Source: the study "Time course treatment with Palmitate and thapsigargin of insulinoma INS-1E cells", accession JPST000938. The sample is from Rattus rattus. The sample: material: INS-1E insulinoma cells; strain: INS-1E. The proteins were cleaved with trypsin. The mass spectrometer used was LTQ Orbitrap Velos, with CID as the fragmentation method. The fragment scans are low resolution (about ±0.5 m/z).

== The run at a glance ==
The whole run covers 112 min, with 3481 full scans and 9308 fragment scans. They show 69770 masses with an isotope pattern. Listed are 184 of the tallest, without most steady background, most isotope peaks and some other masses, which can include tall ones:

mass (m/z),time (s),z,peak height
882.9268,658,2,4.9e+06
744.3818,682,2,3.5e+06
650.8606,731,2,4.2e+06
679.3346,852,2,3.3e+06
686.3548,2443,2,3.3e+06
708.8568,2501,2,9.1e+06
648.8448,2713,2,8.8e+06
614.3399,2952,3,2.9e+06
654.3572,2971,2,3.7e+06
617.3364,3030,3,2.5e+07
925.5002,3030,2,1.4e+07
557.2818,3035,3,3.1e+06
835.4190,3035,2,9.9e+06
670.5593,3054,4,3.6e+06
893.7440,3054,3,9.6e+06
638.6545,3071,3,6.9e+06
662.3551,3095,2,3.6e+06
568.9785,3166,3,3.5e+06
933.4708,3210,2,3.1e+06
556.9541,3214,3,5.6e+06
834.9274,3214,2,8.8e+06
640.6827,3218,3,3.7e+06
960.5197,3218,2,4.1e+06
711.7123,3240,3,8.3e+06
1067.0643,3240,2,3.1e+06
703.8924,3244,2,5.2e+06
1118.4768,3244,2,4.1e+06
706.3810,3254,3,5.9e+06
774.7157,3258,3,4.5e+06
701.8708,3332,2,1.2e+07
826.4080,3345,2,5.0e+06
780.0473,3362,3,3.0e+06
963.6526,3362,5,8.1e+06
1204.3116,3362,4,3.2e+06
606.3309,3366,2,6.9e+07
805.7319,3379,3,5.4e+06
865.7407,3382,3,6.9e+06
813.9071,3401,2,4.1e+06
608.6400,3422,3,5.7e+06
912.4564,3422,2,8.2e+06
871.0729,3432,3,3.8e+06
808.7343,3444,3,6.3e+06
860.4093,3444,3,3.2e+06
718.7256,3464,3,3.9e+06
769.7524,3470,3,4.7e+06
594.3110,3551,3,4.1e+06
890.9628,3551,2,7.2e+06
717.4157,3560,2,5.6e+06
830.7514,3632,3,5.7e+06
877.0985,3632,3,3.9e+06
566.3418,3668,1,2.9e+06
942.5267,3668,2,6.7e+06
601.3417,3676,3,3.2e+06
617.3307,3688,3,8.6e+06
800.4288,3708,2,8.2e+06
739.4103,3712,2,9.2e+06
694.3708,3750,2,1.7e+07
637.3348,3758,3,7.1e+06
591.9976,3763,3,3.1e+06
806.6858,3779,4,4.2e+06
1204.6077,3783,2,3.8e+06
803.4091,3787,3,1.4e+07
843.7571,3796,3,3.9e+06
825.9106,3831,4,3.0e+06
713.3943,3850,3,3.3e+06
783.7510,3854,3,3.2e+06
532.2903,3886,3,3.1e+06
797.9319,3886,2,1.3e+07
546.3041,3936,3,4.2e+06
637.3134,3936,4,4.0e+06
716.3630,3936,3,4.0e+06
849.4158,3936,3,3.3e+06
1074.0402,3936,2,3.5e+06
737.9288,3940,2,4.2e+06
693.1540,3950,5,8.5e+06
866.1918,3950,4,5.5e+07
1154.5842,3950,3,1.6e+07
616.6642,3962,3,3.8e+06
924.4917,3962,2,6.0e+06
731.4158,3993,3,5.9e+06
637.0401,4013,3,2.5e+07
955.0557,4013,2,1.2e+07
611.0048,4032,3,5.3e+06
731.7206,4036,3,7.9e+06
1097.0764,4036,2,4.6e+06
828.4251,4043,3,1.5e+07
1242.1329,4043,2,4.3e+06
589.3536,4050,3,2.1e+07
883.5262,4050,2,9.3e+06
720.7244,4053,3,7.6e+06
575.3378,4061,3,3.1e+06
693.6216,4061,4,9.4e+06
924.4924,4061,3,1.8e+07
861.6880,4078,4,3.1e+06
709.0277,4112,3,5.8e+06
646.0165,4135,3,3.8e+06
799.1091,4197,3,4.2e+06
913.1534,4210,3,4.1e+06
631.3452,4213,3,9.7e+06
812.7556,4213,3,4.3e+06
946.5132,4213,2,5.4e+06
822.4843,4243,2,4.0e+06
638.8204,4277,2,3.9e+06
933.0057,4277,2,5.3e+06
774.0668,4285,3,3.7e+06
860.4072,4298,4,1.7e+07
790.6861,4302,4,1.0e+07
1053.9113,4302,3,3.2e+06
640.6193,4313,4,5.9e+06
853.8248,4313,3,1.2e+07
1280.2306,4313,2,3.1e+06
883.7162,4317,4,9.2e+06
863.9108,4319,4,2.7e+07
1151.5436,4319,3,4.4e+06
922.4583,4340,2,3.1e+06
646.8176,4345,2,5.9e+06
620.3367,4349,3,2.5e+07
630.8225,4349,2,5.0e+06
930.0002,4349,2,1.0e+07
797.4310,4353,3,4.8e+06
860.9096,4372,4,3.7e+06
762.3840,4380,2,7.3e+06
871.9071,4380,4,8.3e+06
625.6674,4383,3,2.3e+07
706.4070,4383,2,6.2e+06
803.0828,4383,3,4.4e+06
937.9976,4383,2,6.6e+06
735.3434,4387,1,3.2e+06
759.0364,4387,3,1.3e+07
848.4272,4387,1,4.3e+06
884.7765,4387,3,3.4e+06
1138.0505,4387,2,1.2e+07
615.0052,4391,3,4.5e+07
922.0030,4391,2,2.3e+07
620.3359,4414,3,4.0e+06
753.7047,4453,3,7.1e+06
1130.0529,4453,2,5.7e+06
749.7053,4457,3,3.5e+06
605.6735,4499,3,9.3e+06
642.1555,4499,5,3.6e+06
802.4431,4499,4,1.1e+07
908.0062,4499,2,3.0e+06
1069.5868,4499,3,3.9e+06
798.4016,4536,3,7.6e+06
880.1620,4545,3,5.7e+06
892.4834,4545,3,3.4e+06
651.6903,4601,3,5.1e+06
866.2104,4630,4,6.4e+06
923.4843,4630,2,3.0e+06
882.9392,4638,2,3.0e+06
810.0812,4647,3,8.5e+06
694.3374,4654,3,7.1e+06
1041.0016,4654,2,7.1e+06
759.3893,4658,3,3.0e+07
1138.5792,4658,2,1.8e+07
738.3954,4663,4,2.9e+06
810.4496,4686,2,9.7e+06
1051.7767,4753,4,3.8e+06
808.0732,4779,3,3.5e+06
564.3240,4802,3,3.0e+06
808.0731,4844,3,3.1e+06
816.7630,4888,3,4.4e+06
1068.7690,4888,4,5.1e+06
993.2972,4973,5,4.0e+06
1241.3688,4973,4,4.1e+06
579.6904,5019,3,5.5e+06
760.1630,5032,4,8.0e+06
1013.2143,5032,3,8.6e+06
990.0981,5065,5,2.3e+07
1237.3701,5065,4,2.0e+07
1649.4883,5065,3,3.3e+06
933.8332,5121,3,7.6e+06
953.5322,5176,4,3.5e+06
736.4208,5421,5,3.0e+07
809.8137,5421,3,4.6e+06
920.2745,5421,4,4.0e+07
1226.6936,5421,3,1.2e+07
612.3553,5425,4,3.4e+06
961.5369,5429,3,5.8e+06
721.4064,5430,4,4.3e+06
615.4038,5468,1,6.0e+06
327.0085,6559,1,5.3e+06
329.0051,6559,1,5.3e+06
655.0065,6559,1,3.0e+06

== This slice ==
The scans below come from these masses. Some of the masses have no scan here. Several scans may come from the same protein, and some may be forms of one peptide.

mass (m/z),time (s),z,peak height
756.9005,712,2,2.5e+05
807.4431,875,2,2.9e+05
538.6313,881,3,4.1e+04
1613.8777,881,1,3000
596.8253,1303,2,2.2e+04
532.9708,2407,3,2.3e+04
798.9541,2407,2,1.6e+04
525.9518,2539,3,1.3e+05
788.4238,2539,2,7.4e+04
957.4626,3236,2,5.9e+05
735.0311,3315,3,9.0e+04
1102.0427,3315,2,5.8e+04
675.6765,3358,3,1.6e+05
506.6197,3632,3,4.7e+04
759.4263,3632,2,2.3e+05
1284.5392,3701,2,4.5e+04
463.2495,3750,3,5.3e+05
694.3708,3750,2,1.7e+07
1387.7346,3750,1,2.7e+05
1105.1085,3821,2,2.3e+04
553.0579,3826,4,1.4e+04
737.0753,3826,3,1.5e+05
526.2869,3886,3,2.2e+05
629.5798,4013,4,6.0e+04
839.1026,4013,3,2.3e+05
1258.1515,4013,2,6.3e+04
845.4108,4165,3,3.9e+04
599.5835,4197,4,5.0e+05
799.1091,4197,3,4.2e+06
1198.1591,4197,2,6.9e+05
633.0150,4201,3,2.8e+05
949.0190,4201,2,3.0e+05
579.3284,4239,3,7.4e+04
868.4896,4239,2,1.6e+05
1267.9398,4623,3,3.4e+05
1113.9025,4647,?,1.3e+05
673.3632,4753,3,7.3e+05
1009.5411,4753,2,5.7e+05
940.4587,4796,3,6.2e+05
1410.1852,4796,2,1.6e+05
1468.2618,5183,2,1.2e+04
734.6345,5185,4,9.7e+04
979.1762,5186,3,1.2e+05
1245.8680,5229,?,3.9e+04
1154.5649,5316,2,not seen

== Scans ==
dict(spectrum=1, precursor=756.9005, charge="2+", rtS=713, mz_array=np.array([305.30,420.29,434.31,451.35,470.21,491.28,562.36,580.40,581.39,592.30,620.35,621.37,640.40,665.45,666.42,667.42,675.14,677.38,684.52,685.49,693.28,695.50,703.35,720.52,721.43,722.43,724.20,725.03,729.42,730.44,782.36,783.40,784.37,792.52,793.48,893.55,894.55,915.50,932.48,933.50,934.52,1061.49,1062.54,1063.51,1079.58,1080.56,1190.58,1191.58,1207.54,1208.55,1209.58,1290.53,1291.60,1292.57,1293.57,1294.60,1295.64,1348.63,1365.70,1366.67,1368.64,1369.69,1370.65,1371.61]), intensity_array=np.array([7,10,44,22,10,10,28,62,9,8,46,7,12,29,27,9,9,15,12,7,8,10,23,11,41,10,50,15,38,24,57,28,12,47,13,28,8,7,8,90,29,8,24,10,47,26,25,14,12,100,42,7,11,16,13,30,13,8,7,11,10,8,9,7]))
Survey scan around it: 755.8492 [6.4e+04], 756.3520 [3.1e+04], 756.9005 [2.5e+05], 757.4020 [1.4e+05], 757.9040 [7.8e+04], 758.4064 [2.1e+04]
Identified fragments: 451.35 (y1 +K(+304.21)), 580.40 (y2 +E), 695.50 (y3 +D), 792.52 (y4 +P), 893.55 (y5 +T), 1079.58 (y7 +GE), 434.31 (b1 +(+304.21)-E), 491.28 (b2 +G), 620.35 (b3 +E), 721.43 (b4 +T), 933.50 (b6 +PD), 1062.54 (b7 +E), 562.36 (y2-H2O), 677.38 (y3-H2O), 1061.49 (y7-H2O), 703.35 (b4-H2O), 915.50 (b6-H2O), 592.30 (a3), 581.39 (y2 13C), 621.37 (b3 13C), 722.43 (b4 13C), 793.48 (y4 13C), 894.55 (y5 13C), 934.52 (b6 13C), 1063.51 (b7 13C), 1080.56 (y7 13C)
Top candidate: (+304.21)-EGETPDEK(+304.21) (0.99)

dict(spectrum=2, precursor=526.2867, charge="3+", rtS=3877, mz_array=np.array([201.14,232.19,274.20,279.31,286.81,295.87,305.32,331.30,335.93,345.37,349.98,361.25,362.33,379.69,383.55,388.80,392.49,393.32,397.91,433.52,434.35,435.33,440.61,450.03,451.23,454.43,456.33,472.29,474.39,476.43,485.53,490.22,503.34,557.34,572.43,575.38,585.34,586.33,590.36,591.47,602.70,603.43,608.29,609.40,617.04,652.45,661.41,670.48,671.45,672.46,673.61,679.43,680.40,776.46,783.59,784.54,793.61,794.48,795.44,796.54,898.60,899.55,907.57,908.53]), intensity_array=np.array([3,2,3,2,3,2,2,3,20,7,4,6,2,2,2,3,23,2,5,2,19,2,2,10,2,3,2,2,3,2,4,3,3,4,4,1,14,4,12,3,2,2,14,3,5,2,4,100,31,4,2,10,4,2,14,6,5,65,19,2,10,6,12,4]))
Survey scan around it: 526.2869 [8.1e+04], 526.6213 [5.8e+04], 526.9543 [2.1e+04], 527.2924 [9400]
Identified fragments: no assignments
Top candidate: no confident match

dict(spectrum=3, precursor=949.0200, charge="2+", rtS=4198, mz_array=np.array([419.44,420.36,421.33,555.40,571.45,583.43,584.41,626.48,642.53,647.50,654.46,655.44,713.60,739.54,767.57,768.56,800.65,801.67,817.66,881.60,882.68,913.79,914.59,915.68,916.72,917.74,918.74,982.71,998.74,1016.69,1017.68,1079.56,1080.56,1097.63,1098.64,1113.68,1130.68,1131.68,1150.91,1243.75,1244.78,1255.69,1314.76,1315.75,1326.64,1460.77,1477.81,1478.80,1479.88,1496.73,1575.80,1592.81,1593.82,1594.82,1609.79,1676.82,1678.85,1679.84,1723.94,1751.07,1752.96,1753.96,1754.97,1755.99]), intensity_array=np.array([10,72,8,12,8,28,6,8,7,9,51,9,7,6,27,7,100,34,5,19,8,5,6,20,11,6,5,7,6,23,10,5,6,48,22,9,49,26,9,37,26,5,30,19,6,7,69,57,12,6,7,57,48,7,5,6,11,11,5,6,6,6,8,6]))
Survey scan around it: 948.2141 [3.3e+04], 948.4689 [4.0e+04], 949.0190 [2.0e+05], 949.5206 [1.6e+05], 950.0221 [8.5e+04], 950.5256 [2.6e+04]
Identified fragments: 571.45 (y5), 642.53 (y6 +A), 713.60 (y7 +A), 800.65 (y8 +S), 915.68 (y9 +D), 1016.69 (y10 +T), 1130.68 (y11 +N), 1243.75 (y12 +L), 1314.76 (y13 +A), 1477.81 (y14 +Y), 420.36 (b1 +(+304.21)-D), 583.43 (b2 +Y), 654.46 (b3 +A), 767.57 (b4 +L), 881.60 (b5 +N), 982.71 (b6 +T), 1097.63 (b7 +D), 1255.69 (b9 +SA), 1326.64 (b10 +A), 1496.73 (b12 +GL), 998.74 (y10-H2O), 1113.68 (y11-NH3), 1079.56 (b7-H2O), 1080.56 (b7-NH3), 555.40 (a2), 626.48 (a3), 421.33 (b1 13C), 584.41 (b2 13C), 655.44 (b3 13C), 768.56 (b4 13C), 801.67 (y8 13C), 882.68 (b5 13C), 916.72 (y9 13C), 1017.68 (y10 13C), 1098.64 (b7 13C), 1131.68 (y11 13C), 1244.78 (y12 13C), 1315.75 (y13 13C), 1478.80 (y14 13C)
Top candidate: (+304.21)-DYALNTDSAAGLLIR (0.99)

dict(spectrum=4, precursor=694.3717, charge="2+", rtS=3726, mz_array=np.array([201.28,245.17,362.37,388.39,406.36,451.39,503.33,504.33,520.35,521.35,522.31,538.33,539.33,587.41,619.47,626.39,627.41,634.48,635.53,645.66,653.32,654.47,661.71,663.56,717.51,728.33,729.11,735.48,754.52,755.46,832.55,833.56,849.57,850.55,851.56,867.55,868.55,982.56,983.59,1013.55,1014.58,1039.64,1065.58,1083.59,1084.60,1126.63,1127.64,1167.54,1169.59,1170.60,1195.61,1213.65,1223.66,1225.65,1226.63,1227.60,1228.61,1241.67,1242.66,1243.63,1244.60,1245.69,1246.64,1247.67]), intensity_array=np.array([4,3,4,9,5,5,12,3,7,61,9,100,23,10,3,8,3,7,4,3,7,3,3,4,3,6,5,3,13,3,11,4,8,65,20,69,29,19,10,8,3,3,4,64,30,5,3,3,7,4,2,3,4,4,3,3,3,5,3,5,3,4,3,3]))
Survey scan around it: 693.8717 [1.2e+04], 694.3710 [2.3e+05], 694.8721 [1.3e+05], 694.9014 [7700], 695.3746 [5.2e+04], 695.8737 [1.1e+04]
Identified fragments: 538.33 (y4), 653.32 (y5 +D), 754.52 (y6 +T), 867.55 (y7 +L), 982.56 (y8 +D), 406.36 (b1 +(+304.21)-T), 521.35 (b2 +D), 634.48 (b3 +L), 735.48 (b4 +T), 850.55 (b5 +D), 1013.55 (b6 +Y), 1126.63 (b7 +L), 1213.65 (b8 +S), 245.17 (y2-NH3), 520.35 (y4-H2O), 849.57 (y7-H2O), 503.33 (b2-H2O), 717.51 (b4-H2O), 832.55 (b5-H2O), 1195.61 (b8-H2O), 522.31 (b2 13C), 539.33 (y4 13C), 654.47 (y5 13C), 755.46 (y6 13C), 833.56 (b5-H2O 13C), 851.56 (b5 13C), 868.55 (y7 13C), 983.59 (y8 13C), 1014.58 (b6 13C), 1127.64 (b7 13C)
Top candidate: (+304.21)-TDLTDYLSR (0.99)

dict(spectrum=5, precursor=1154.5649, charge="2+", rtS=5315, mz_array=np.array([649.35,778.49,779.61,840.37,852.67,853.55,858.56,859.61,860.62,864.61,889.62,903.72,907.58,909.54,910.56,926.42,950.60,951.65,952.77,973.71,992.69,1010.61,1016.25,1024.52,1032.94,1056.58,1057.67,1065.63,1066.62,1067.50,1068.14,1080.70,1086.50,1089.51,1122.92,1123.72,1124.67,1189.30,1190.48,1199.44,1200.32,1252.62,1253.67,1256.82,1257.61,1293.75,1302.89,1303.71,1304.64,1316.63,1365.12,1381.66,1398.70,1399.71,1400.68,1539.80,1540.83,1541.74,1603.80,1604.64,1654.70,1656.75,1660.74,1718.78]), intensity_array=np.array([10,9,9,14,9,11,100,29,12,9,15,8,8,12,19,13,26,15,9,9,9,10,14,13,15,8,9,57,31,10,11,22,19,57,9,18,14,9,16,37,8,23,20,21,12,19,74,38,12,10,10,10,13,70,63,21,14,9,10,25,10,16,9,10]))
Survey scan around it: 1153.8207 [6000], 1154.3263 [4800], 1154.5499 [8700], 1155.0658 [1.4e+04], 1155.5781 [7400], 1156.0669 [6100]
Identified fragments: 852.67 (y6), 909.54 (y7 +G), 1056.58 (y8 +F), 1316.63 (y10 +M(+15.99)L), 649.35 (b3 +(+304.21)-SQE), 864.61 (b5 +TN), 992.69 (b6 +Q), 1252.62 (b8 +M(+15.99)L), 1399.71 (b9 +F), 1603.80 (b11 +GF), 1381.66 (b9-H2O), 1253.67 (b8 13C), 1400.68 (b9 13C)
Top candidate: (+304.21)-SQETNQM(+15.99)LFGFNW(+31.99)QLL (0.35)

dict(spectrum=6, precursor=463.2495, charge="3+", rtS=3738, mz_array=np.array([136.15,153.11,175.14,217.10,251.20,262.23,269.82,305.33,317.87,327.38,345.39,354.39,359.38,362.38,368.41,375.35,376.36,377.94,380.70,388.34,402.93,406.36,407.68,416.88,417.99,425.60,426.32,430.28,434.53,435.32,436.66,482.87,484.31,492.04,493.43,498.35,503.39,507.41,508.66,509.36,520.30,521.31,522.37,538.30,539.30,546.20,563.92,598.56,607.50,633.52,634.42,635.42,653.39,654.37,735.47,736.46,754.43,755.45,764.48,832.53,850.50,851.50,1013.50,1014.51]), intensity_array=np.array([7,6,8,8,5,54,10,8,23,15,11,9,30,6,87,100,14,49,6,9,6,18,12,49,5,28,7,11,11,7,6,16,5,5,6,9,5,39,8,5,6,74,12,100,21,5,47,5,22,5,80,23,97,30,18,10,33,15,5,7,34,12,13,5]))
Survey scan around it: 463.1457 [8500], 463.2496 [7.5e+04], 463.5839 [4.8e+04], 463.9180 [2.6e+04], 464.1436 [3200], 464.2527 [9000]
The same neutral mass as scan 4, at another charge and at about the same time. Recurring here: that scan's b2, b3, b4, b5, b6, y4, y5 and y6.
Identified fragments: 175.14 (y1 +R), 262.23 (y2 +S), 375.35 (y3 +L), 538.30 (y4 +Y), 269.82 (y4²⁺), 653.39 (y5 +D), 327.38 (y5²⁺), 754.43 (y6 +T), 377.94 (y6²⁺), 434.53 (y7²⁺ +L), 492.04 (y8²⁺ +D), 406.36 (b1 +(+304.21)-T), 521.31 (b2 +D), 634.42 (b3 +L), 317.87 (b3²⁺), 735.47 (b4 +T), 368.41 (b4²⁺), 850.50 (b5 +D), 1013.50 (b6 +Y), 507.41 (b6²⁺), 563.92 (b7²⁺ +L), 607.50 (b8²⁺ +S), 520.30 (y4-H2O), 482.87 (y8-H2O²⁺), 503.39 (b2-H2O), 359.38 (b4-H2O²⁺), 832.53 (b5-H2O), 416.88 (b5-H2O²⁺), 498.35 (b6-H2O²⁺), 493.43 (a2), 136.15 (immonium Y), 376.36 (y3 13C), 522.37 (b2 13C), 539.30 (y4 13C), 635.42 (b3 13C), 654.37 (y5 13C), 736.46 (b4 13C), 755.45 (y6 13C), 851.50 (b5 13C), 1014.51 (b6 13C)
Top candidate: (+304.21)-TDLTDYLSR (0.99)

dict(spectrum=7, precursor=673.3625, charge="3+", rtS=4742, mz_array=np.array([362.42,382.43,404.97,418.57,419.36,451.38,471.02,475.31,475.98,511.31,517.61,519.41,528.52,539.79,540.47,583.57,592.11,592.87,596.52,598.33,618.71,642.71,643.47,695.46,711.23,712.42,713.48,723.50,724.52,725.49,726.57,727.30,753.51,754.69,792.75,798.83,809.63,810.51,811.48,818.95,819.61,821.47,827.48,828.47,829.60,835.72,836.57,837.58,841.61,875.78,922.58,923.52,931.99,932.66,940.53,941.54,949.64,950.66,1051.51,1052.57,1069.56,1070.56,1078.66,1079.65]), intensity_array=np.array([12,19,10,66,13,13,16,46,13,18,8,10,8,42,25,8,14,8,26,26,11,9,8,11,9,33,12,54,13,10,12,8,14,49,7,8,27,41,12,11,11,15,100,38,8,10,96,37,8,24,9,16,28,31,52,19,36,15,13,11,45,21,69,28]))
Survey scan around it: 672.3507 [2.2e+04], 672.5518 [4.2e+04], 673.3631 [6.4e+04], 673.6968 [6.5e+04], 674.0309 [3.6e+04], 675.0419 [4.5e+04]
Identified fragments: 382.43 (y3 +LLH), 511.31 (y4 +E), 598.33 (y5 +S), 712.42 (y6 +N), 827.48 (y7 +D), 940.53 (y8 +I), 471.02 (y8²⁺), 1069.56 (y9 +E), 592.11 (y10²⁺ +L), 519.41 (b2 +(+304.21)-IT), 723.50 (b4 +GM(+15.99)), 836.57 (b5 +L), 949.64 (b6 +L), 1078.66 (b7 +E), 539.79 (b7²⁺), 596.52 (b8²⁺ +I), 711.23 (b10²⁺ +DN), 754.69 (b11²⁺ +S), 818.95 (b12²⁺ +E), 875.78 (b13²⁺ +L), 931.99 (b14²⁺ +L), 583.57 (y10-NH3²⁺), 695.46 (a4 or y6-NH3), 713.48 (y6 13C), 724.52 (b4 13C), 828.47 (y7 13C), 837.58 (b5 13C), 941.54 (y8 13C), 950.66 (b6 13C), 1070.56 (y9 13C), 1079.65 (b7 13C)
Top candidate: (+304.21)-ITGM(+15.99)LLEIDNSELLH (0.99)

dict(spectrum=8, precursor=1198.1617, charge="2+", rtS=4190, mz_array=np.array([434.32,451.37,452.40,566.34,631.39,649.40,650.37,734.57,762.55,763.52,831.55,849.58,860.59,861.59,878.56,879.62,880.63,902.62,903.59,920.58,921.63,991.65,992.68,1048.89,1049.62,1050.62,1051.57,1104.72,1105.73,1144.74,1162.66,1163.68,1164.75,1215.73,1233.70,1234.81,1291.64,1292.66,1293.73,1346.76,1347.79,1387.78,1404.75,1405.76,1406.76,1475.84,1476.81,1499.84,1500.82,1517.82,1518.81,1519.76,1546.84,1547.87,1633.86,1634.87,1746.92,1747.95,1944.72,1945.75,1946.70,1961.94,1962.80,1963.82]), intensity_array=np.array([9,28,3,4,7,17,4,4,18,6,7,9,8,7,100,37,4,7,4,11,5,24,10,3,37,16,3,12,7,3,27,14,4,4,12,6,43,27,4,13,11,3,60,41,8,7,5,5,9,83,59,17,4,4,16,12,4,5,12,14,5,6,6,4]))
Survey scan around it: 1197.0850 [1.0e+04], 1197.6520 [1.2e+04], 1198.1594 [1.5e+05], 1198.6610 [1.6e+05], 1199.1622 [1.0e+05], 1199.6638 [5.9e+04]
Identified fragments: 451.37 (y1 +K(+304.21)), 566.34 (y2 +D), 878.56 (y5 +PTN), 991.65 (y6 +L), 1104.72 (y7 +L), 1233.70 (y8 +E), 1346.76 (y9 +I), 1475.84 (y10 +E), 1546.84 (y11 +A), 1633.86 (y12 +S), 1746.92 (y13 +I), 434.32 (b1 +(+304.21)-E), 649.40 (b3 +SQ), 762.55 (b4 +I), 849.58 (b5 +S), 920.58 (b6 +A), 1049.62 (b7 +E), 1162.66 (b8 +I), 1291.64 (b9 +E), 1404.75 (b10 +L), 1517.82 (b11 +L), 860.59 (y5-H2O), 1215.73 (y8-H2O), 631.39 (b3-H2O), 831.55 (b5-H2O), 902.62 (b6-H2O), 1144.74 (b8-H2O), 1387.78 (b10-NH3), 1499.84 (b11-H2O), 1500.82 (b11-NH3), 734.57 (a4), 452.40 (y1 13C), 650.37 (b3 13C), 879.62 (y5 13C), 921.63 (b6 13C), 992.68 (y6 13C), 1050.62 (b7 13C), 1105.73 (y7 13C), 1163.68 (b8 13C), 1234.81 (y8 13C), 1292.66 (b9 13C), 1347.79 (y9 13C), 1405.76 (b10 13C), 1476.81 (y10 13C), 1518.81 (b11 13C), 1547.87 (y11 13C), 1634.87 (y12 13C), 1747.95 (y13 13C)
Top candidate: (+304.21)-ESQISAEIELLPTNDK(+304.21) (0.99)

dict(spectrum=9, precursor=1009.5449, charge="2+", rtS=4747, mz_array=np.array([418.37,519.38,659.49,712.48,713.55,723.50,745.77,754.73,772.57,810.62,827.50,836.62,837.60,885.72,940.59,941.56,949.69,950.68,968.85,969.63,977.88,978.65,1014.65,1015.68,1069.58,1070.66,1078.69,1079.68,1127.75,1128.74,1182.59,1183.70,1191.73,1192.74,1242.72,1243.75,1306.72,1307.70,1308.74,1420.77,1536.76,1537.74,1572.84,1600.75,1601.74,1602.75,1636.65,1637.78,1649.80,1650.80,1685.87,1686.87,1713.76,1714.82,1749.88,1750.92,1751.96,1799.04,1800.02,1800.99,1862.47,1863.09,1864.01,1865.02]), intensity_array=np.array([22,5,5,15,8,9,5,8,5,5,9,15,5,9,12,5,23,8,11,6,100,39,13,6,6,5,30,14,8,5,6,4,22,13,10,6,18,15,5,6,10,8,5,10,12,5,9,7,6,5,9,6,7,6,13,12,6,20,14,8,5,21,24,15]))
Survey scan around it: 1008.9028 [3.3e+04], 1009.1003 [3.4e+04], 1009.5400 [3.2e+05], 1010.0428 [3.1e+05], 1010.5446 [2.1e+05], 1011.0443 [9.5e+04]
The same neutral mass as scan 7, in a different charge state and at about the same time. The peaks in common include scan 7's b4, b5, b6, b7, y6, y7, y8 and y9.
Identified fragments: 712.48 (y6), 827.50 (y7 +D), 940.59 (y8 +I), 1069.58 (y9 +E), 1182.59 (y10 +L), 1600.75 (y14), 418.37 (b1 +(+304.21)-I), 519.38 (b2 +T), 723.50 (b4 +GM(+15.99)), 836.62 (b5 +L), 949.69 (b6 +L), 1078.69 (b7 +E), 1191.73 (b8 +I), 1306.72 (b9 +D), 1420.77 (b10 +N), 1749.88 (b13 +SEL), 1863.09 (b14 +L), 713.55 (y6 13C), 837.60 (b5 13C), 941.56 (y8 13C), 950.68 (b6 13C), 1070.66 (y9 13C), 1079.68 (b7 13C), 1183.70 (y10 13C), 1192.74 (b8 13C), 1307.70 (b9 13C), 1601.74 (y14 13C), 1750.92 (b13 13C), 1864.01 (b14 13C)
Top candidate: (+304.21)-ITGM(+15.99)LLEIDNSELLH (0.99)

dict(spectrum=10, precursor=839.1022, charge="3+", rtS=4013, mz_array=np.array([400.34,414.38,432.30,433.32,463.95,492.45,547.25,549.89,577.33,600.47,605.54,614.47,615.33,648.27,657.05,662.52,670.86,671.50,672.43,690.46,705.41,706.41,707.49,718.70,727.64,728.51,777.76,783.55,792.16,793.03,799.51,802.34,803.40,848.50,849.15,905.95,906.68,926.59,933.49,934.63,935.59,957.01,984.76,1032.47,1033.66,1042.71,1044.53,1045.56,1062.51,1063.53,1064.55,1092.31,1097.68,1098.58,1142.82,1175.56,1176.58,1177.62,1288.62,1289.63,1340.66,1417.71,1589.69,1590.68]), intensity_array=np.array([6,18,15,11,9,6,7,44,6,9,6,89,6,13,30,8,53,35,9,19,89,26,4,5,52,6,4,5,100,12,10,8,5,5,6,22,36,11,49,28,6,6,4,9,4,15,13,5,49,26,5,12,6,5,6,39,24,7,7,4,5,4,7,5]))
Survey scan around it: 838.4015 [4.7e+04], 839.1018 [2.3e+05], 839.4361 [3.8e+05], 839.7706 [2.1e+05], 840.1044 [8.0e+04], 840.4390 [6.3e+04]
Identified fragments: 432.30 (y4), 547.25 (y5 +D), 648.27 (y6 +T), 705.41 (y7 +G), 933.49 (y9 +IN(+0.98)), 1062.51 (y10 +E), 1175.56 (y11 +L), 1288.62 (y12 +I), 1417.71 (y13 +E), 1589.69 (y15 +GD), 577.33 (b3 +(+304.21)-QGS), 690.46 (b4 +L), 414.38 (b5²⁺ +H), 926.59 (b6 +V), 463.95 (b6²⁺), 492.45 (b7²⁺ +G), 549.89 (b8²⁺ +D), 614.47 (b9²⁺ +E), 1340.66 (b10 +I), 670.86 (b10²⁺), 727.64 (b11²⁺ +L), 792.16 (b12²⁺ +E), 848.50 (b13²⁺ +I), 905.95 (b14²⁺ +N(+0.98)), 1042.71 (b17²⁺ +GTD), 1092.31 (b18²⁺ +V), 1142.82 (b19²⁺ +T), 802.34 (y8-H2O), 1044.53 (y10-H2O), 799.51 (a5), 706.41 (y7 13C), 1045.56 (y10-H2O 13C), 1063.53 (y10 13C), 1176.58 (y11 13C), 1289.63 (y12 13C), 1590.68 (y15 13C)
Top candidate: (+304.21)-QGSLHVGDEILEIN(+0.98)GTDVTGR (0.98)

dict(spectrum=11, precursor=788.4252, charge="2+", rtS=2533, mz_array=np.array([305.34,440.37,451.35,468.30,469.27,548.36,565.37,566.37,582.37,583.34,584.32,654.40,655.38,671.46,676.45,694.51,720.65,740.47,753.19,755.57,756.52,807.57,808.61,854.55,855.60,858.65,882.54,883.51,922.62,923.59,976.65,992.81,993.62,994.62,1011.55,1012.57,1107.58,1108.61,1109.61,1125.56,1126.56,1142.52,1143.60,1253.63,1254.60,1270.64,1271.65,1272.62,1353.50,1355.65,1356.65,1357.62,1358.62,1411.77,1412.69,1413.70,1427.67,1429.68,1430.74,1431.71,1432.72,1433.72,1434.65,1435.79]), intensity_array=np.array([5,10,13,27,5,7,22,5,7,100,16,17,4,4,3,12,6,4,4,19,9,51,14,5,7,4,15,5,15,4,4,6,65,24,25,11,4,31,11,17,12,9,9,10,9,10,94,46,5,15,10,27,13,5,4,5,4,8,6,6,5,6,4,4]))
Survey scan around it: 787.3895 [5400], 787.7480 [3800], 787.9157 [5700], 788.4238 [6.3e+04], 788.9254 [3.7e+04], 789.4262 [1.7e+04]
Identified fragments: 451.35 (y1 +K(+304.21)), 694.51 (y3 +EN), 807.57 (y4 +L), 922.62 (y5 +D), 993.62 (y6 +A), 1108.61 (y7 +D), 468.30 (b1 +(+304.21)-Y), 583.34 (b2 +D), 654.40 (b3 +A), 882.54 (b5 +DL), 1011.55 (b6 +E), 1125.56 (b7 +N), 548.36 (y2-NH3), 676.45 (y3-H2O), 976.65 (y6-NH3), 1107.58 (b7-H2O), 440.37 (a1), 854.55 (a5), 565.37 (y2 or b2-H2O), 469.27 (b1 13C), 584.32 (b2 13C), 655.38 (b3 13C), 808.61 (y4 13C), 883.51 (b5 13C), 923.59 (y5 13C), 994.62 (y6 13C), 1012.57 (b6 13C), 1109.61 (y7 13C), 1126.56 (b7 13C)
Top candidate: (+304.21)-YDADLENK(+304.21) (0.99)

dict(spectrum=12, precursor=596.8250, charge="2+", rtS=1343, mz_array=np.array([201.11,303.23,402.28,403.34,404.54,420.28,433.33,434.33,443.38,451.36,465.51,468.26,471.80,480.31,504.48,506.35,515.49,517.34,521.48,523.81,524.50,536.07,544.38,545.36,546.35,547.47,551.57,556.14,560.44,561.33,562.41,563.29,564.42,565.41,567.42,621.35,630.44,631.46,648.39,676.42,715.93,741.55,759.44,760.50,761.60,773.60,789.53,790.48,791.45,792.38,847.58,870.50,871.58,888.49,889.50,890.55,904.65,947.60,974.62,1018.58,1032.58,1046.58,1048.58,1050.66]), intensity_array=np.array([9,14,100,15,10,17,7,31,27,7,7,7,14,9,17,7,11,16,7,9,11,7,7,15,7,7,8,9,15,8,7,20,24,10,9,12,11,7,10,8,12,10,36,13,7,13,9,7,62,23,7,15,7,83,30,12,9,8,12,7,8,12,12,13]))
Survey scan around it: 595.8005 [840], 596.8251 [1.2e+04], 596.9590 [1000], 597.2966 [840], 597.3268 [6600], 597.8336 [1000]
Identified fragments: 402.28 (y4), 517.34 (y5 +D), 630.44 (y6 +I), 759.44 (y7 +E), 434.33 (b1 +(+304.21)-E), 563.29 (b2 +E), 676.42 (b3 +I), 791.45 (b4 +D), 947.60 (b6 +GV), 1018.58 (b7 +A), 545.36 (b2-H2O), 648.39 (a3), 403.34 (y4 13C), 760.50 (y7 13C), 792.38 (b4 13C)
Top candidate: (+304.21)-EEIDGVAR (0.98)

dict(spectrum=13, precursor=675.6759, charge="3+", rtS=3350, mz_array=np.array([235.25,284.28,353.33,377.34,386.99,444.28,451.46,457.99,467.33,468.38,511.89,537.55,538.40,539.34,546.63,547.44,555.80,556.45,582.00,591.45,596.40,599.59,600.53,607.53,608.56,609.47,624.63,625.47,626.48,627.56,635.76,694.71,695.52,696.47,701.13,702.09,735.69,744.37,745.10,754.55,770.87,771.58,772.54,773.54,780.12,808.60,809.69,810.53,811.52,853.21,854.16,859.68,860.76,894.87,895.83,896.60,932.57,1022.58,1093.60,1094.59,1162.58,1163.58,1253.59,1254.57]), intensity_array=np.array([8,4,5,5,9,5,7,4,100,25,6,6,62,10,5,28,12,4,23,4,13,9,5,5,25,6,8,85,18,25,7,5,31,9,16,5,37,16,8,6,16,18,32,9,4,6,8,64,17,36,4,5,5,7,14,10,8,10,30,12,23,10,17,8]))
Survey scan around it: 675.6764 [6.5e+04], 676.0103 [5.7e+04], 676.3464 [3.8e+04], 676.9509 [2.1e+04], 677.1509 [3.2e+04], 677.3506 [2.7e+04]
Identified fragments: no assignments
Top candidate: no peptide assigned

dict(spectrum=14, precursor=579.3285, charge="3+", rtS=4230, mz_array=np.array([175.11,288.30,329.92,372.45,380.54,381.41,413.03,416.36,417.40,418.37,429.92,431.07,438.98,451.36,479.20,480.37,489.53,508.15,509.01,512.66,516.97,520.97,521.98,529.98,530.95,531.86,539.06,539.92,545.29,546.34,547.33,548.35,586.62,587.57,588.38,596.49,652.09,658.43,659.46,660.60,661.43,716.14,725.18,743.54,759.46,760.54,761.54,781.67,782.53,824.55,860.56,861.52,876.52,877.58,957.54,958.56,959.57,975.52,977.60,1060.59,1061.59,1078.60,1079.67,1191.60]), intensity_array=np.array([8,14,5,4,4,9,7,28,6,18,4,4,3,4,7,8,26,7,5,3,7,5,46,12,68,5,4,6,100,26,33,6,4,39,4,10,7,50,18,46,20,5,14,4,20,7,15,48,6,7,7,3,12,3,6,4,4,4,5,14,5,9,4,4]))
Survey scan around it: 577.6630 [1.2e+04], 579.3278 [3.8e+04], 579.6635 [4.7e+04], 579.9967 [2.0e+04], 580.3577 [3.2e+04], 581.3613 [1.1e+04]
Identified fragments: 175.11 (y1 +R), 288.30 (y2 +I), 416.36 (y3 +Q), 545.29 (y4 +E), 658.43 (y5 +L), 329.92 (y5²⁺), 759.46 (y6 +T), 860.56 (y7 +T), 975.52 (y8 +D), 539.06 (y9²⁺ +T), 418.37 (b1 +(+304.21)-I), 547.33 (b2 +E), 761.54 (b4 +LT), 381.41 (b4²⁺), 876.52 (b5 +D), 977.60 (b6 +T), 489.53 (b6²⁺), 1078.60 (b7 +T), 539.92 (b7²⁺), 1191.60 (b8 +L), 596.49 (b8²⁺), 725.18 (b10²⁺ +EQ), 781.67 (b11²⁺ +I), 957.54 (y8-H2O), 529.98 (y9-H2O²⁺), 743.54 (b4-H2O), 480.37 (b6-H2O²⁺), 1060.59 (b7-H2O), 530.95 (b7-H2O²⁺), 587.57 (b8-H2O²⁺), 417.40 (y3 13C), 546.34 (y4 13C), 548.35 (b2 13C), 659.46 (y5 13C), 760.54 (y6 13C), 861.52 (y7 13C), 877.58 (b5 13C), 1061.59 (b7-H2O 13C), 1079.67 (b7 13C)
Top candidate: (+304.21)-IELTDTTLEQIR (0.99)

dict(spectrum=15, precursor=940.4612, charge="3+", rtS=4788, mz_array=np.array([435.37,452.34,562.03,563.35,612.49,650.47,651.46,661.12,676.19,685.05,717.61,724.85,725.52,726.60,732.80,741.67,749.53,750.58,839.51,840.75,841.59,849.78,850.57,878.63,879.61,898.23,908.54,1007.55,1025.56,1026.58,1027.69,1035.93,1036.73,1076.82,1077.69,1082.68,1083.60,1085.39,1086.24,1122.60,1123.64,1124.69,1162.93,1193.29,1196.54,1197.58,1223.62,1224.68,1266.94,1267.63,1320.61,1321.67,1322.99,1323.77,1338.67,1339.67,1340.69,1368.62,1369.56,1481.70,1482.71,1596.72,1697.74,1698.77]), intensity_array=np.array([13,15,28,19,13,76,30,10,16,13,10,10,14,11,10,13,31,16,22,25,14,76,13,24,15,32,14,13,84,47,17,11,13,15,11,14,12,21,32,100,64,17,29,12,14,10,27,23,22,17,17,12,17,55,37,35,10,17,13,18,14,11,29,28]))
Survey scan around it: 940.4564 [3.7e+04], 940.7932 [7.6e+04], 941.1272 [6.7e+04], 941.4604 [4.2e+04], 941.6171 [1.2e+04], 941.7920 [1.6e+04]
Identified fragments: 435.37 (y3 +FLR), 563.35 (y4 +Q), 650.47 (y5 +S), 749.53 (y6 +V), 878.63 (y7 +E), 1122.60 (y9 +PF), 562.03 (y9²⁺), 1223.62 (y10 +T), 1338.67 (y11 +D), 452.34 (b1 +(+304.21)-M(+15.99)), 725.52 (b3 +C(+57.02)I), 839.51 (b4 +N), 1082.68 (b7 +SVG), 1196.54 (b8 +N), 1368.62 (b10 +GD), 1481.70 (b11 +I), 741.67 (b11²⁺), 1596.72 (b12 +D), 1697.74 (b13 +T), 849.78 (b13²⁺), 1035.93 (b16²⁺ +PFE), 1085.39 (b17²⁺ +V), 1193.29 (b19²⁺ +SQ), 1266.94 (b20²⁺ +F), 908.54 (b5-H2O), 612.49 (y10²⁺ or b2), 898.23 (y16²⁺ or b14²⁺), 1007.55 (b6-H2O or y8-H2O), 1025.56 (y8 or b6), 651.46 (y5 13C), 750.58 (y6 13C), 879.61 (y7 13C), 1083.60 (b7 13C), 1123.64 (y9 13C), 1197.58 (b8 13C), 1224.68 (y10 13C), 1339.67 (y11 13C), 1369.56 (b10 13C), 1482.71 (b11 13C), 1698.77 (b13 13C)
Top candidate: (+304.21)-M(+15.99)C(+57.02)INSVGNGDIDTPFEVSQFLR (0.99)

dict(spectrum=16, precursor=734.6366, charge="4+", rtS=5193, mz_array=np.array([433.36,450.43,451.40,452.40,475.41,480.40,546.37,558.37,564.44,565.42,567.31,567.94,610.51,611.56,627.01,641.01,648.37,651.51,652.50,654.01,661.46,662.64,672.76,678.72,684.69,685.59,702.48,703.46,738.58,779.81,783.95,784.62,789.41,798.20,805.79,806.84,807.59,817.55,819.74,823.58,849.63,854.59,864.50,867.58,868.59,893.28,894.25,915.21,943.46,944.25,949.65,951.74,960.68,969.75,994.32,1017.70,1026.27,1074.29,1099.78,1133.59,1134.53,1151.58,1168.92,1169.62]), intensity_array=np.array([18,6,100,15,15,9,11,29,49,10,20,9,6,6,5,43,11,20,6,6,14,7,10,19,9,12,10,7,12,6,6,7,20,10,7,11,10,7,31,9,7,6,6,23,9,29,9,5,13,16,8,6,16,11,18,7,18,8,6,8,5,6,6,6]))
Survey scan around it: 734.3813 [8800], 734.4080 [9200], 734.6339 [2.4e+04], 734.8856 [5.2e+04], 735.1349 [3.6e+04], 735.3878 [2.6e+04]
Identified fragments: 451.40 (y1 +K(+304.21)), 564.44 (y2 +L), 651.51 (y3 +S), 738.58 (y4 +S), 867.58 (y5 +E), 783.95 (y11²⁺), 819.74 (y12²⁺ +A), 893.28 (y13²⁺ +F), 943.46 (y14²⁺ +T), 994.32 (y15²⁺ +T), 1074.29 (y16²⁺ +C(+57.02)), 433.36 (b1 +(+304.21)-Q), 661.46 (b3 +LD), 789.41 (b4 +Q), 949.65 (b5 +C(+57.02)), 1151.58 (b7 +TT), 1099.78 (b16²⁺), 849.63 (y5-H2O), 1133.59 (b7-H2O), 854.59 (b12-H2O²⁺), 969.75 (b14-H2O²⁺), 1026.27 (b15-H2O²⁺), 546.37 (b2 or y2-H2O), 452.40 (y1 13C), 565.42 (y2 13C), 652.50 (y3 13C), 868.59 (y5 13C), 1134.53 (b7-H2O 13C)
Top candidate: (+304.21)-QLDQC(+57.02)TTFANEIETIESSLK(+304.21) (0.99)

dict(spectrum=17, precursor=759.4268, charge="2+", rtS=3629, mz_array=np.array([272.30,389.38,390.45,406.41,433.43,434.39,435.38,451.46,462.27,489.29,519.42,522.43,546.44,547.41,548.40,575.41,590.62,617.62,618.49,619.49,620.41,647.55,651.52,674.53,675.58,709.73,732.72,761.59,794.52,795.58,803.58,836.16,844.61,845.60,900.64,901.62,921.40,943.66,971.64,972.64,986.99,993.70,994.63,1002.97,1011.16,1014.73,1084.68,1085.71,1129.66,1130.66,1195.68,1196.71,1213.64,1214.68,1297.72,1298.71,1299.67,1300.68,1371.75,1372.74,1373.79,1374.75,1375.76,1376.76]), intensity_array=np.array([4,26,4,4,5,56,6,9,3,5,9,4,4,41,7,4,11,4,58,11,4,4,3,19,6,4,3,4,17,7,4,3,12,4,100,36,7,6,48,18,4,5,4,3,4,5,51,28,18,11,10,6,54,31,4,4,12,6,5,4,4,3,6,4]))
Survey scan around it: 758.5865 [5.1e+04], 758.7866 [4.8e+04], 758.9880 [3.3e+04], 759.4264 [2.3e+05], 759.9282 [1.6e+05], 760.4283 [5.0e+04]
Identified fragments: 389.38 (y3 +TLR), 575.41 (y5 +AD), 674.53 (y6 +V), 803.58 (y7 +E), 900.64 (y8 +P), 971.64 (y9 +A), 1084.68 (y10 +L), 434.39 (b1 +(+304.21)-E), 547.41 (b2 +L), 618.49 (b3 +A), 844.61 (b5 +PE), 943.66 (b6 +V), 1014.73 (b7 +A), 1129.66 (b8 +D), 406.41 (a1), 519.42 (a2), 590.62 (a3), 390.45 (y3 13C), 435.38 (b1 13C), 548.40 (b2 13C), 619.49 (b3 13C), 675.58 (y6 13C), 845.60 (b5 13C), 901.62 (y8 13C), 972.64 (y9 13C), 1085.71 (y10 13C), 1130.66 (b8 13C)
Top candidate: (+304.21)-ELAPEVADTLR (0.99)

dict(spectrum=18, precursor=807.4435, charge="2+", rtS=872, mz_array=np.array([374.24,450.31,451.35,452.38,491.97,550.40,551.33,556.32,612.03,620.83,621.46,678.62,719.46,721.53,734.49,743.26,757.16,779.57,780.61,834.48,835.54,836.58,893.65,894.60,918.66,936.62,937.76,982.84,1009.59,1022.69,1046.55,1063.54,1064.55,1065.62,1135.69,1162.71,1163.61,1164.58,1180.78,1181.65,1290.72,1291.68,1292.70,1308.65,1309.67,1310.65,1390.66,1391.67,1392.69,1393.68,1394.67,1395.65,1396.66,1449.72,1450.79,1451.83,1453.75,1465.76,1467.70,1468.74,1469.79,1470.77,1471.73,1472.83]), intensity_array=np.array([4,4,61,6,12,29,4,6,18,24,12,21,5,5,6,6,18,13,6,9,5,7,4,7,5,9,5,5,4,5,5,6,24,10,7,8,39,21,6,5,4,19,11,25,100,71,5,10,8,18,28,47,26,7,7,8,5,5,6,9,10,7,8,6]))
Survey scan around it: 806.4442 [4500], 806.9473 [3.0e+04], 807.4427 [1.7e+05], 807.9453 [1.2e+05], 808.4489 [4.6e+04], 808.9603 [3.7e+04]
Identified fragments: 451.35 (y1 +K(+304.21)), 550.40 (y2 +V), 982.84 (y3 +K(+304.21)), 556.32 (y4²⁺ +E), 620.83 (y5²⁺ +E), 678.62 (y6²⁺ +D), 374.24 (b3 +(+42.01)-SED), 1064.55 (b6 +EEK(+304.21)), 1163.61 (b7 +V), 612.03 (y5-H2O²⁺), 1046.55 (b6-H2O), 1135.69 (a7), 452.38 (y1 13C), 551.33 (y2 13C), 1065.62 (b6 13C), 1164.58 (b7 13C)
Top candidate: (+42.01)-SEDEEK(+304.21)VK(+304.21) (0.99)

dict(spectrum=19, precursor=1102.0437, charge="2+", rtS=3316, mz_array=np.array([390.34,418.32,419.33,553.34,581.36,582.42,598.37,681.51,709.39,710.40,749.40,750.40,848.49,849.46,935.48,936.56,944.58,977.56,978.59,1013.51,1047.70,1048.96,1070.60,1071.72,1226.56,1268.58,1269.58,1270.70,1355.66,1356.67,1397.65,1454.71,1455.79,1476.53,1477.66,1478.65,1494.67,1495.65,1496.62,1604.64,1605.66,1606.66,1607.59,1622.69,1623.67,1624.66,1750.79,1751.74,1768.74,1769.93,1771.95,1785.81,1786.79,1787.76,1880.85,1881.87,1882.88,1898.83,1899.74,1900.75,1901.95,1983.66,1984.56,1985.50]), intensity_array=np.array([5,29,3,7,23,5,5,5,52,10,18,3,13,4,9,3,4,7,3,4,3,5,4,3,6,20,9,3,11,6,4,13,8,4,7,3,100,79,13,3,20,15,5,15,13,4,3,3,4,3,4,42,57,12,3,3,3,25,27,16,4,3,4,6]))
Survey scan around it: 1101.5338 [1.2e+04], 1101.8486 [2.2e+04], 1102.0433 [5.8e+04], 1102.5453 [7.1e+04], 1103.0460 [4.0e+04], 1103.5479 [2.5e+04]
Identified fragments: 749.40 (y6), 848.49 (y7 +V), 977.56 (y8 +E), 1268.58 (y10 +YQ), 1397.65 (y11 +E), 1494.67 (y12 +P), 1622.69 (y13 +Q), 1785.81 (y14 +Y), 418.32 (b1 +(+304.21)-L), 581.36 (b2 +Y), 709.39 (b3 +Q), 935.48 (b5 +PE), 1226.56 (b7 +YQ), 1355.66 (b8 +E), 1454.71 (b9 +V), 1771.95 (b12 +STE), 1477.66 (y12-NH3), 1604.64 (y13-H2O), 1605.66 (y13-NH3), 1768.74 (y14-NH3), 390.34 (a1), 681.51 (a3), 1070.60 (a6), 419.33 (b1 13C), 582.42 (b2 13C), 710.40 (b3 13C), 750.40 (y6 13C), 849.46 (y7 13C), 936.56 (b5 13C), 978.59 (y8 13C), 1269.58 (y10 13C), 1356.67 (b8 13C), 1455.79 (b9 13C), 1478.65 (y12-NH3 13C), 1495.65 (y12 13C), 1606.66 (y13-NH3 13C), 1623.67 (y13 13C), 1769.93 (y14-NH3 13C), 1786.79 (y14 13C)
Top candidate: (+304.21)-LYQPEYQEVSTEEQR (0.99)

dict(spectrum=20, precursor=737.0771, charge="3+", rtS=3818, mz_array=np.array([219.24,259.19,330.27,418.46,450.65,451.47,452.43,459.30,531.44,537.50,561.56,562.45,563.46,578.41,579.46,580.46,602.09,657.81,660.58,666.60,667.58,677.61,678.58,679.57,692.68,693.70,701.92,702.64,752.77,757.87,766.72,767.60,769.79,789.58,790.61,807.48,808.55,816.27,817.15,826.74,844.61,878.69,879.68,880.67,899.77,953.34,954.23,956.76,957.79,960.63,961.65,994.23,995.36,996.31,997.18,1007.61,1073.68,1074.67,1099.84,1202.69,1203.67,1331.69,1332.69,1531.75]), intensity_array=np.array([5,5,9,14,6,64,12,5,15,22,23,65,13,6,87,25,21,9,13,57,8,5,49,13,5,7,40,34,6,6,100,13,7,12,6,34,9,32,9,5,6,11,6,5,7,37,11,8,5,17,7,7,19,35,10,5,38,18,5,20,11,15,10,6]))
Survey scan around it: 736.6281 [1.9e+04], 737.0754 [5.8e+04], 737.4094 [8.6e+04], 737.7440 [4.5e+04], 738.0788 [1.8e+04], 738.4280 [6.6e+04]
Identified fragments: 451.47 (y1 +K(+304.21)), 579.46 (y2 +Q), 678.58 (y3 +V), 807.48 (y4 +E), 878.69 (y5 +A), 1007.61 (y6 +E), 418.46 (b1 +(+304.21)-L), 531.44 (b2 +L), 660.58 (b3 +E), 789.58 (b4 +E), 960.63 (b6 +GN), 1073.68 (b7 +I), 537.50 (b7²⁺), 1202.69 (b8 +E), 602.09 (b8²⁺), 1331.69 (b9 +E), 666.60 (b9²⁺), 701.92 (b10²⁺ +A), 1531.75 (b11 +E), 766.72 (b11²⁺), 816.27 (b12²⁺ +V), 561.56 (y2-H2O), 562.45 (y2-NH3), 452.43 (y1 13C), 563.46 (y2-NH3 13C), 580.46 (y2 13C), 679.57 (y3 13C), 808.55 (y4 13C), 879.68 (y5 13C), 961.65 (b6 13C), 1074.67 (b7 13C), 1203.67 (b8 13C), 1332.69 (b9 13C)
Top candidate: (+304.21)-LLEEGNIEEAEVQK(+304.21) (0.99)

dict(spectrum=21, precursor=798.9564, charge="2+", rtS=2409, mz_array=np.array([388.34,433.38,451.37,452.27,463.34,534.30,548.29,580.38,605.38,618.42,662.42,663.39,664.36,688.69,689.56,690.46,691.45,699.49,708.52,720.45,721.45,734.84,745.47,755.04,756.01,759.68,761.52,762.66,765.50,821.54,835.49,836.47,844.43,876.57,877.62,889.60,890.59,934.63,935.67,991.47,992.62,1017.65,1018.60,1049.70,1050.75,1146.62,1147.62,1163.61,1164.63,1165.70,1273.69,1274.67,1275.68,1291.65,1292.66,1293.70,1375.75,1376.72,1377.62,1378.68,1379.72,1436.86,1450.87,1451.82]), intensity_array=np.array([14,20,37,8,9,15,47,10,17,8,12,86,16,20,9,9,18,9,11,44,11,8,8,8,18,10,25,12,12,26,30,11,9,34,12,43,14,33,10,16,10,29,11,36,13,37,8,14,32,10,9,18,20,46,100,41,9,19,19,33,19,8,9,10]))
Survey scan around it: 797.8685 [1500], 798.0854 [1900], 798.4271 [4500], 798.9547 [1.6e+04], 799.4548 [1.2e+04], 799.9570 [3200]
Identified fragments: 451.37 (y1 +K(+304.21)), 580.38 (y2 +E), 708.52 (y3 +Q), 821.54 (y4 +I), 934.63 (y5 +I), 1049.70 (y6 +D), 1164.63 (y7 +D), 548.29 (b2 +(+304.21)-QD), 663.39 (b3 +D), 889.60 (b5 +II), 1017.65 (b6 +Q), 1146.62 (b7 +E), 690.46 (y3-H2O), 691.45 (y3-NH3), 433.38 (b1 or y1-H2O), 452.27 (y1 13C), 664.36 (b3 13C), 890.59 (b5 13C), 935.67 (y5 13C), 1018.60 (b6 13C), 1050.75 (y6 13C), 1165.70 (y7 13C)
Top candidate: (+304.21)-QDDIIQEK(+304.21) (0.99)

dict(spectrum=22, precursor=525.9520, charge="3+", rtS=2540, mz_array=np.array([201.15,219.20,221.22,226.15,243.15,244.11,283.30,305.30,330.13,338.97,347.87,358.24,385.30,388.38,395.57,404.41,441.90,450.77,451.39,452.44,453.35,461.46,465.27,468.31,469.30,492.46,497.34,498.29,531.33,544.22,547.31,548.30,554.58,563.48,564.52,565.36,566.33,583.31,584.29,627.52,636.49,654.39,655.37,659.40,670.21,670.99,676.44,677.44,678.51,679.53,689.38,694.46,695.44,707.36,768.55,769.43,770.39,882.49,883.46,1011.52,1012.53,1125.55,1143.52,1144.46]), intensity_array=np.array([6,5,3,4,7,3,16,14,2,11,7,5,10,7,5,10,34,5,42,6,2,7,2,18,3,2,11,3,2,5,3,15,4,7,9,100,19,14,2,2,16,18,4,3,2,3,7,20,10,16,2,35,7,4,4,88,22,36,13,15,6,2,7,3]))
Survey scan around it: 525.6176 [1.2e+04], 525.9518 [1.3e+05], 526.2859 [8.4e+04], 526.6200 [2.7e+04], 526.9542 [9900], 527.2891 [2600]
Same neutral mass as scan 11, in a different charge state and at about the same time. Recurring here: scan 11's b1, b2, b3, b5, b6, b7, y1 and y3.
Identified fragments: 451.39 (y1 +K(+304.21)), 226.15 (y1²⁺), 565.36 (y2 +N), 283.30 (y2²⁺), 694.46 (y3 +E), 347.87 (y3²⁺), 404.41 (y4²⁺ +L), 468.31 (b1 +(+304.21)-Y), 583.31 (b2 +D), 654.39 (b3 +A), 769.43 (b4 +D), 385.30 (b4²⁺), 882.49 (b5 +L), 441.90 (b5²⁺), 1011.52 (b6 +E), 1125.55 (b7 +N), 563.48 (b7²⁺), 548.30 (y2-NH3), 676.44 (y3-H2O), 677.44 (y3-NH3), 497.34 (y6²⁺ or b6-H2O²⁺), 452.44 (y1 13C), 469.30 (b1 13C), 566.33 (y2 13C), 584.29 (b2 13C), 655.37 (b3 13C), 678.51 (y3-NH3 13C), 695.44 (y3 13C), 770.39 (b4 13C), 883.46 (b5 13C), 1012.53 (b6 13C)
Top candidate: (+304.21)-YDADLENK(+304.21) (0.99)

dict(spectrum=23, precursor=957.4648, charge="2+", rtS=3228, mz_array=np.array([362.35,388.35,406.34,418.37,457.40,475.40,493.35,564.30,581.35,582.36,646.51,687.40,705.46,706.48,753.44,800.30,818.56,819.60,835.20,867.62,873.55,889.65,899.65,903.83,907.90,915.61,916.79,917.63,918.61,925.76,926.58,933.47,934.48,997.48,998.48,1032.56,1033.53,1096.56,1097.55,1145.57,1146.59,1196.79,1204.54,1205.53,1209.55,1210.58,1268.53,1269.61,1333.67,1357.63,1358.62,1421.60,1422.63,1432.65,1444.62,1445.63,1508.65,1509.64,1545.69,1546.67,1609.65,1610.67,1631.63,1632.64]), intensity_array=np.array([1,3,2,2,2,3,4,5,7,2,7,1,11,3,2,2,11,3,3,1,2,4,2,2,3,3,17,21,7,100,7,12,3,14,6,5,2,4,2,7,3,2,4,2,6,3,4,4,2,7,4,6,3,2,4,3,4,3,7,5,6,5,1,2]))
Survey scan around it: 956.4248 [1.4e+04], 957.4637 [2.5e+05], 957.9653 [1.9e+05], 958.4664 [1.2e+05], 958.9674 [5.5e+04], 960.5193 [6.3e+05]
Identified fragments: 581.35 (y4), 753.44 (y6 +GD), 997.48 (y8 +PM(+15.99)), 1096.56 (y9 +V), 1209.55 (y10 +L), 1421.60 (y12 +PD), 1508.65 (y13 +S), 406.34 (b1 +(+304.21)-T), 493.35 (b2 +S), 705.46 (b4 +PD), 818.56 (b5 +L), 917.63 (b6 +V), 564.30 (y4-NH3), 475.40 (b2-H2O), 687.40 (b4-H2O), 899.65 (b6-H2O), 889.65 (a6), 582.36 (y4 13C), 706.48 (b4 13C), 819.60 (b5 13C), 918.61 (b6 13C), 998.48 (y8 13C), 1097.55 (y9 13C), 1210.58 (y10 13C), 1422.63 (y12 13C), 1509.64 (y13 13C)
Top candidate: (+304.21)-TSPDLVPM(+15.99)GDW(+31.99)TSR (0.75) / (+304.21)-TSPDLVP(+15.99)MGDW(+31.99)TSR (0.10)

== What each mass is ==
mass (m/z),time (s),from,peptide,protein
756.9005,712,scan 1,(+304.21)-EGETPDEK(+304.21),Hyou1
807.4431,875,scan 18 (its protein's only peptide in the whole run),(+42.01)-SEDEEK(+304.21)VK(+304.21),Stx17 (rests on one peptide)
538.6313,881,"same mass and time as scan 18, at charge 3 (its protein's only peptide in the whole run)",(+42.01)-SEDEEK(+304.21)VK(+304.21),Stx17 (rests on one peptide)
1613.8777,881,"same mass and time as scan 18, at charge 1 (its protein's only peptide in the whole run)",(+42.01)-SEDEEK(+304.21)VK(+304.21),Stx17 (rests on one peptide)
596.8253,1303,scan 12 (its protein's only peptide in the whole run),(+304.21)-EEIDGVAR,Sco1 (rests on one peptide)
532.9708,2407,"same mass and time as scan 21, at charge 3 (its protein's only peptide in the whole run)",(+304.21)-QDDIIQEK(+304.21),Otud7b (rests on one peptide)
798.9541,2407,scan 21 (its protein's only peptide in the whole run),(+304.21)-QDDIIQEK(+304.21),Otud7b (rests on one peptide)
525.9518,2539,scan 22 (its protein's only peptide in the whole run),(+304.21)-YDADLENK(+304.21),Tagln3 (rests on one peptide)
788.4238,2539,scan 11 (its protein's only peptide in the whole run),(+304.21)-YDADLENK(+304.21),Tagln3 (rests on one peptide)
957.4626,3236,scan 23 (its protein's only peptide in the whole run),(+304.21)-TSPDLVPM(+15.99)GDW(+31.99)TSR (site uncertain),Ap2a2 (rests on one peptide)
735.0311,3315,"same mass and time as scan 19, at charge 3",(+304.21)-LYQPEYQEVSTEEQR,Hyou1
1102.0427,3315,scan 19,(+304.21)-LYQPEYQEVSTEEQR,Hyou1
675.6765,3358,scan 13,no label,-
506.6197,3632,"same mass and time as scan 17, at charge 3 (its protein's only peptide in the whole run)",(+304.21)-ELAPEVADTLR,Polr1b (rests on one peptide)
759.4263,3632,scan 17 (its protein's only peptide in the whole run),(+304.21)-ELAPEVADTLR,Polr1b (rests on one peptide)
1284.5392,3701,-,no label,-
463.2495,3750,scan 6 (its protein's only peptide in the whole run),(+304.21)-TDLTDYLSR,Uqcrc1 (rests on one peptide)
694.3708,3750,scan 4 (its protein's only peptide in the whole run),(+304.21)-TDLTDYLSR,Uqcrc1 (rests on one peptide)
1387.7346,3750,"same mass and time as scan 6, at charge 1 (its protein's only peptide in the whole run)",(+304.21)-TDLTDYLSR,Uqcrc1 (rests on one peptide)
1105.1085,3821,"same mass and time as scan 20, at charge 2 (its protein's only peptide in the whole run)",(+304.21)-LLEEGNIEEAEVQK(+304.21),Osbpl3 (rests on one peptide)
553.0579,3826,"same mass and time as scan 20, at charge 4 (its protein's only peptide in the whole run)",(+304.21)-LLEEGNIEEAEVQK(+304.21),Osbpl3 (rests on one peptide)
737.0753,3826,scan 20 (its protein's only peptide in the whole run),(+304.21)-LLEEGNIEEAEVQK(+304.21),Osbpl3 (rests on one peptide)
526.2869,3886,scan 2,no label,-
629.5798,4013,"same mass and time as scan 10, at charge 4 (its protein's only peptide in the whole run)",(+304.21)-QGSLHVGDEILEIN(+0.98)GTDVTGR,Mpp1 (rests on one peptide)
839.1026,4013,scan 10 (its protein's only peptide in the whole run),(+304.21)-QGSLHVGDEILEIN(+0.98)GTDVTGR,Mpp1 (rests on one peptide)
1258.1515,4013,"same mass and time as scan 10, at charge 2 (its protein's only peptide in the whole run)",(+304.21)-QGSLHVGDEILEIN(+0.98)GTDVTGR,Mpp1 (rests on one peptide)
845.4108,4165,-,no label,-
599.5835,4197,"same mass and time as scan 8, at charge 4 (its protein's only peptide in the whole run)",(+304.21)-ESQISAEIELLPTNDK(+304.21),Ap2m1 (rests on one peptide)
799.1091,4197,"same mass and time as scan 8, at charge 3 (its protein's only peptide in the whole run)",(+304.21)-ESQISAEIELLPTNDK(+304.21),Ap2m1 (rests on one peptide)
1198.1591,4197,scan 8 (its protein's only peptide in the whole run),(+304.21)-ESQISAEIELLPTNDK(+304.21),Ap2m1 (rests on one peptide)
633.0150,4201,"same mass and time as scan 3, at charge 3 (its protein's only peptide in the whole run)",(+304.21)-DYALNTDSAAGLLIR,Ral GTPase-activating protein subunit beta (A6JWW9) (rests on one peptide)
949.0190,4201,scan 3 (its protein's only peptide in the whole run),(+304.21)-DYALNTDSAAGLLIR,Ral GTPase-activating protein subunit beta (A6JWW9) (rests on one peptide)
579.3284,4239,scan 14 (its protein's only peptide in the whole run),(+304.21)-IELTDTTLEQIR,Tmem132a (rests on one peptide)
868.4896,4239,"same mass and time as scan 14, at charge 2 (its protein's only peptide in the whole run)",(+304.21)-IELTDTTLEQIR,Tmem132a (rests on one peptide)
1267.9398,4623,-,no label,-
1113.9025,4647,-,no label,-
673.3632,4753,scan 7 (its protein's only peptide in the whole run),(+304.21)-ITGM(+15.99)LLEIDNSELLH,Pabpc1 (rests on one peptide)
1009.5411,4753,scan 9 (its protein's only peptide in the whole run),(+304.21)-ITGM(+15.99)LLEIDNSELLH,Pabpc1 (rests on one peptide)
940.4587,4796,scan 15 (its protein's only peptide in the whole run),(+304.21)-M(+15.99)C(+57.02)INSVGNGDIDTPFEVSQFLR,Tsnax (rests on one peptide)
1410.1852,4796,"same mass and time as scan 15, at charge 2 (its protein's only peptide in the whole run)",(+304.21)-M(+15.99)C(+57.02)INSVGNGDIDTPFEVSQFLR,Tsnax (rests on one peptide)
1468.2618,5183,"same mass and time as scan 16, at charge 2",(+304.21)-QLDQC(+57.02)TTFANEIETIESSLK(+304.21),Utrn
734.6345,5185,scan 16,(+304.21)-QLDQC(+57.02)TTFANEIETIESSLK(+304.21),Utrn
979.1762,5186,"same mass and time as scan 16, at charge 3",(+304.21)-QLDQC(+57.02)TTFANEIETIESSLK(+304.21),Utrn
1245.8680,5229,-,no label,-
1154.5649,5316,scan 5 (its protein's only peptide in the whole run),(+304.21)-SQETNQM(+15.99)LFGFNW(+31.99)QLL (only a guess),"Ubr1, if the peptide is right (rests on one peptide)"

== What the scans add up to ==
- Scans 1 and 19: 2 peptides of Hypoxia up-regulated protein 1 (Hyou1, Q63617, Rattus norvegicus). These scans cover residues 648-655 and 754-768 of its 999 residues.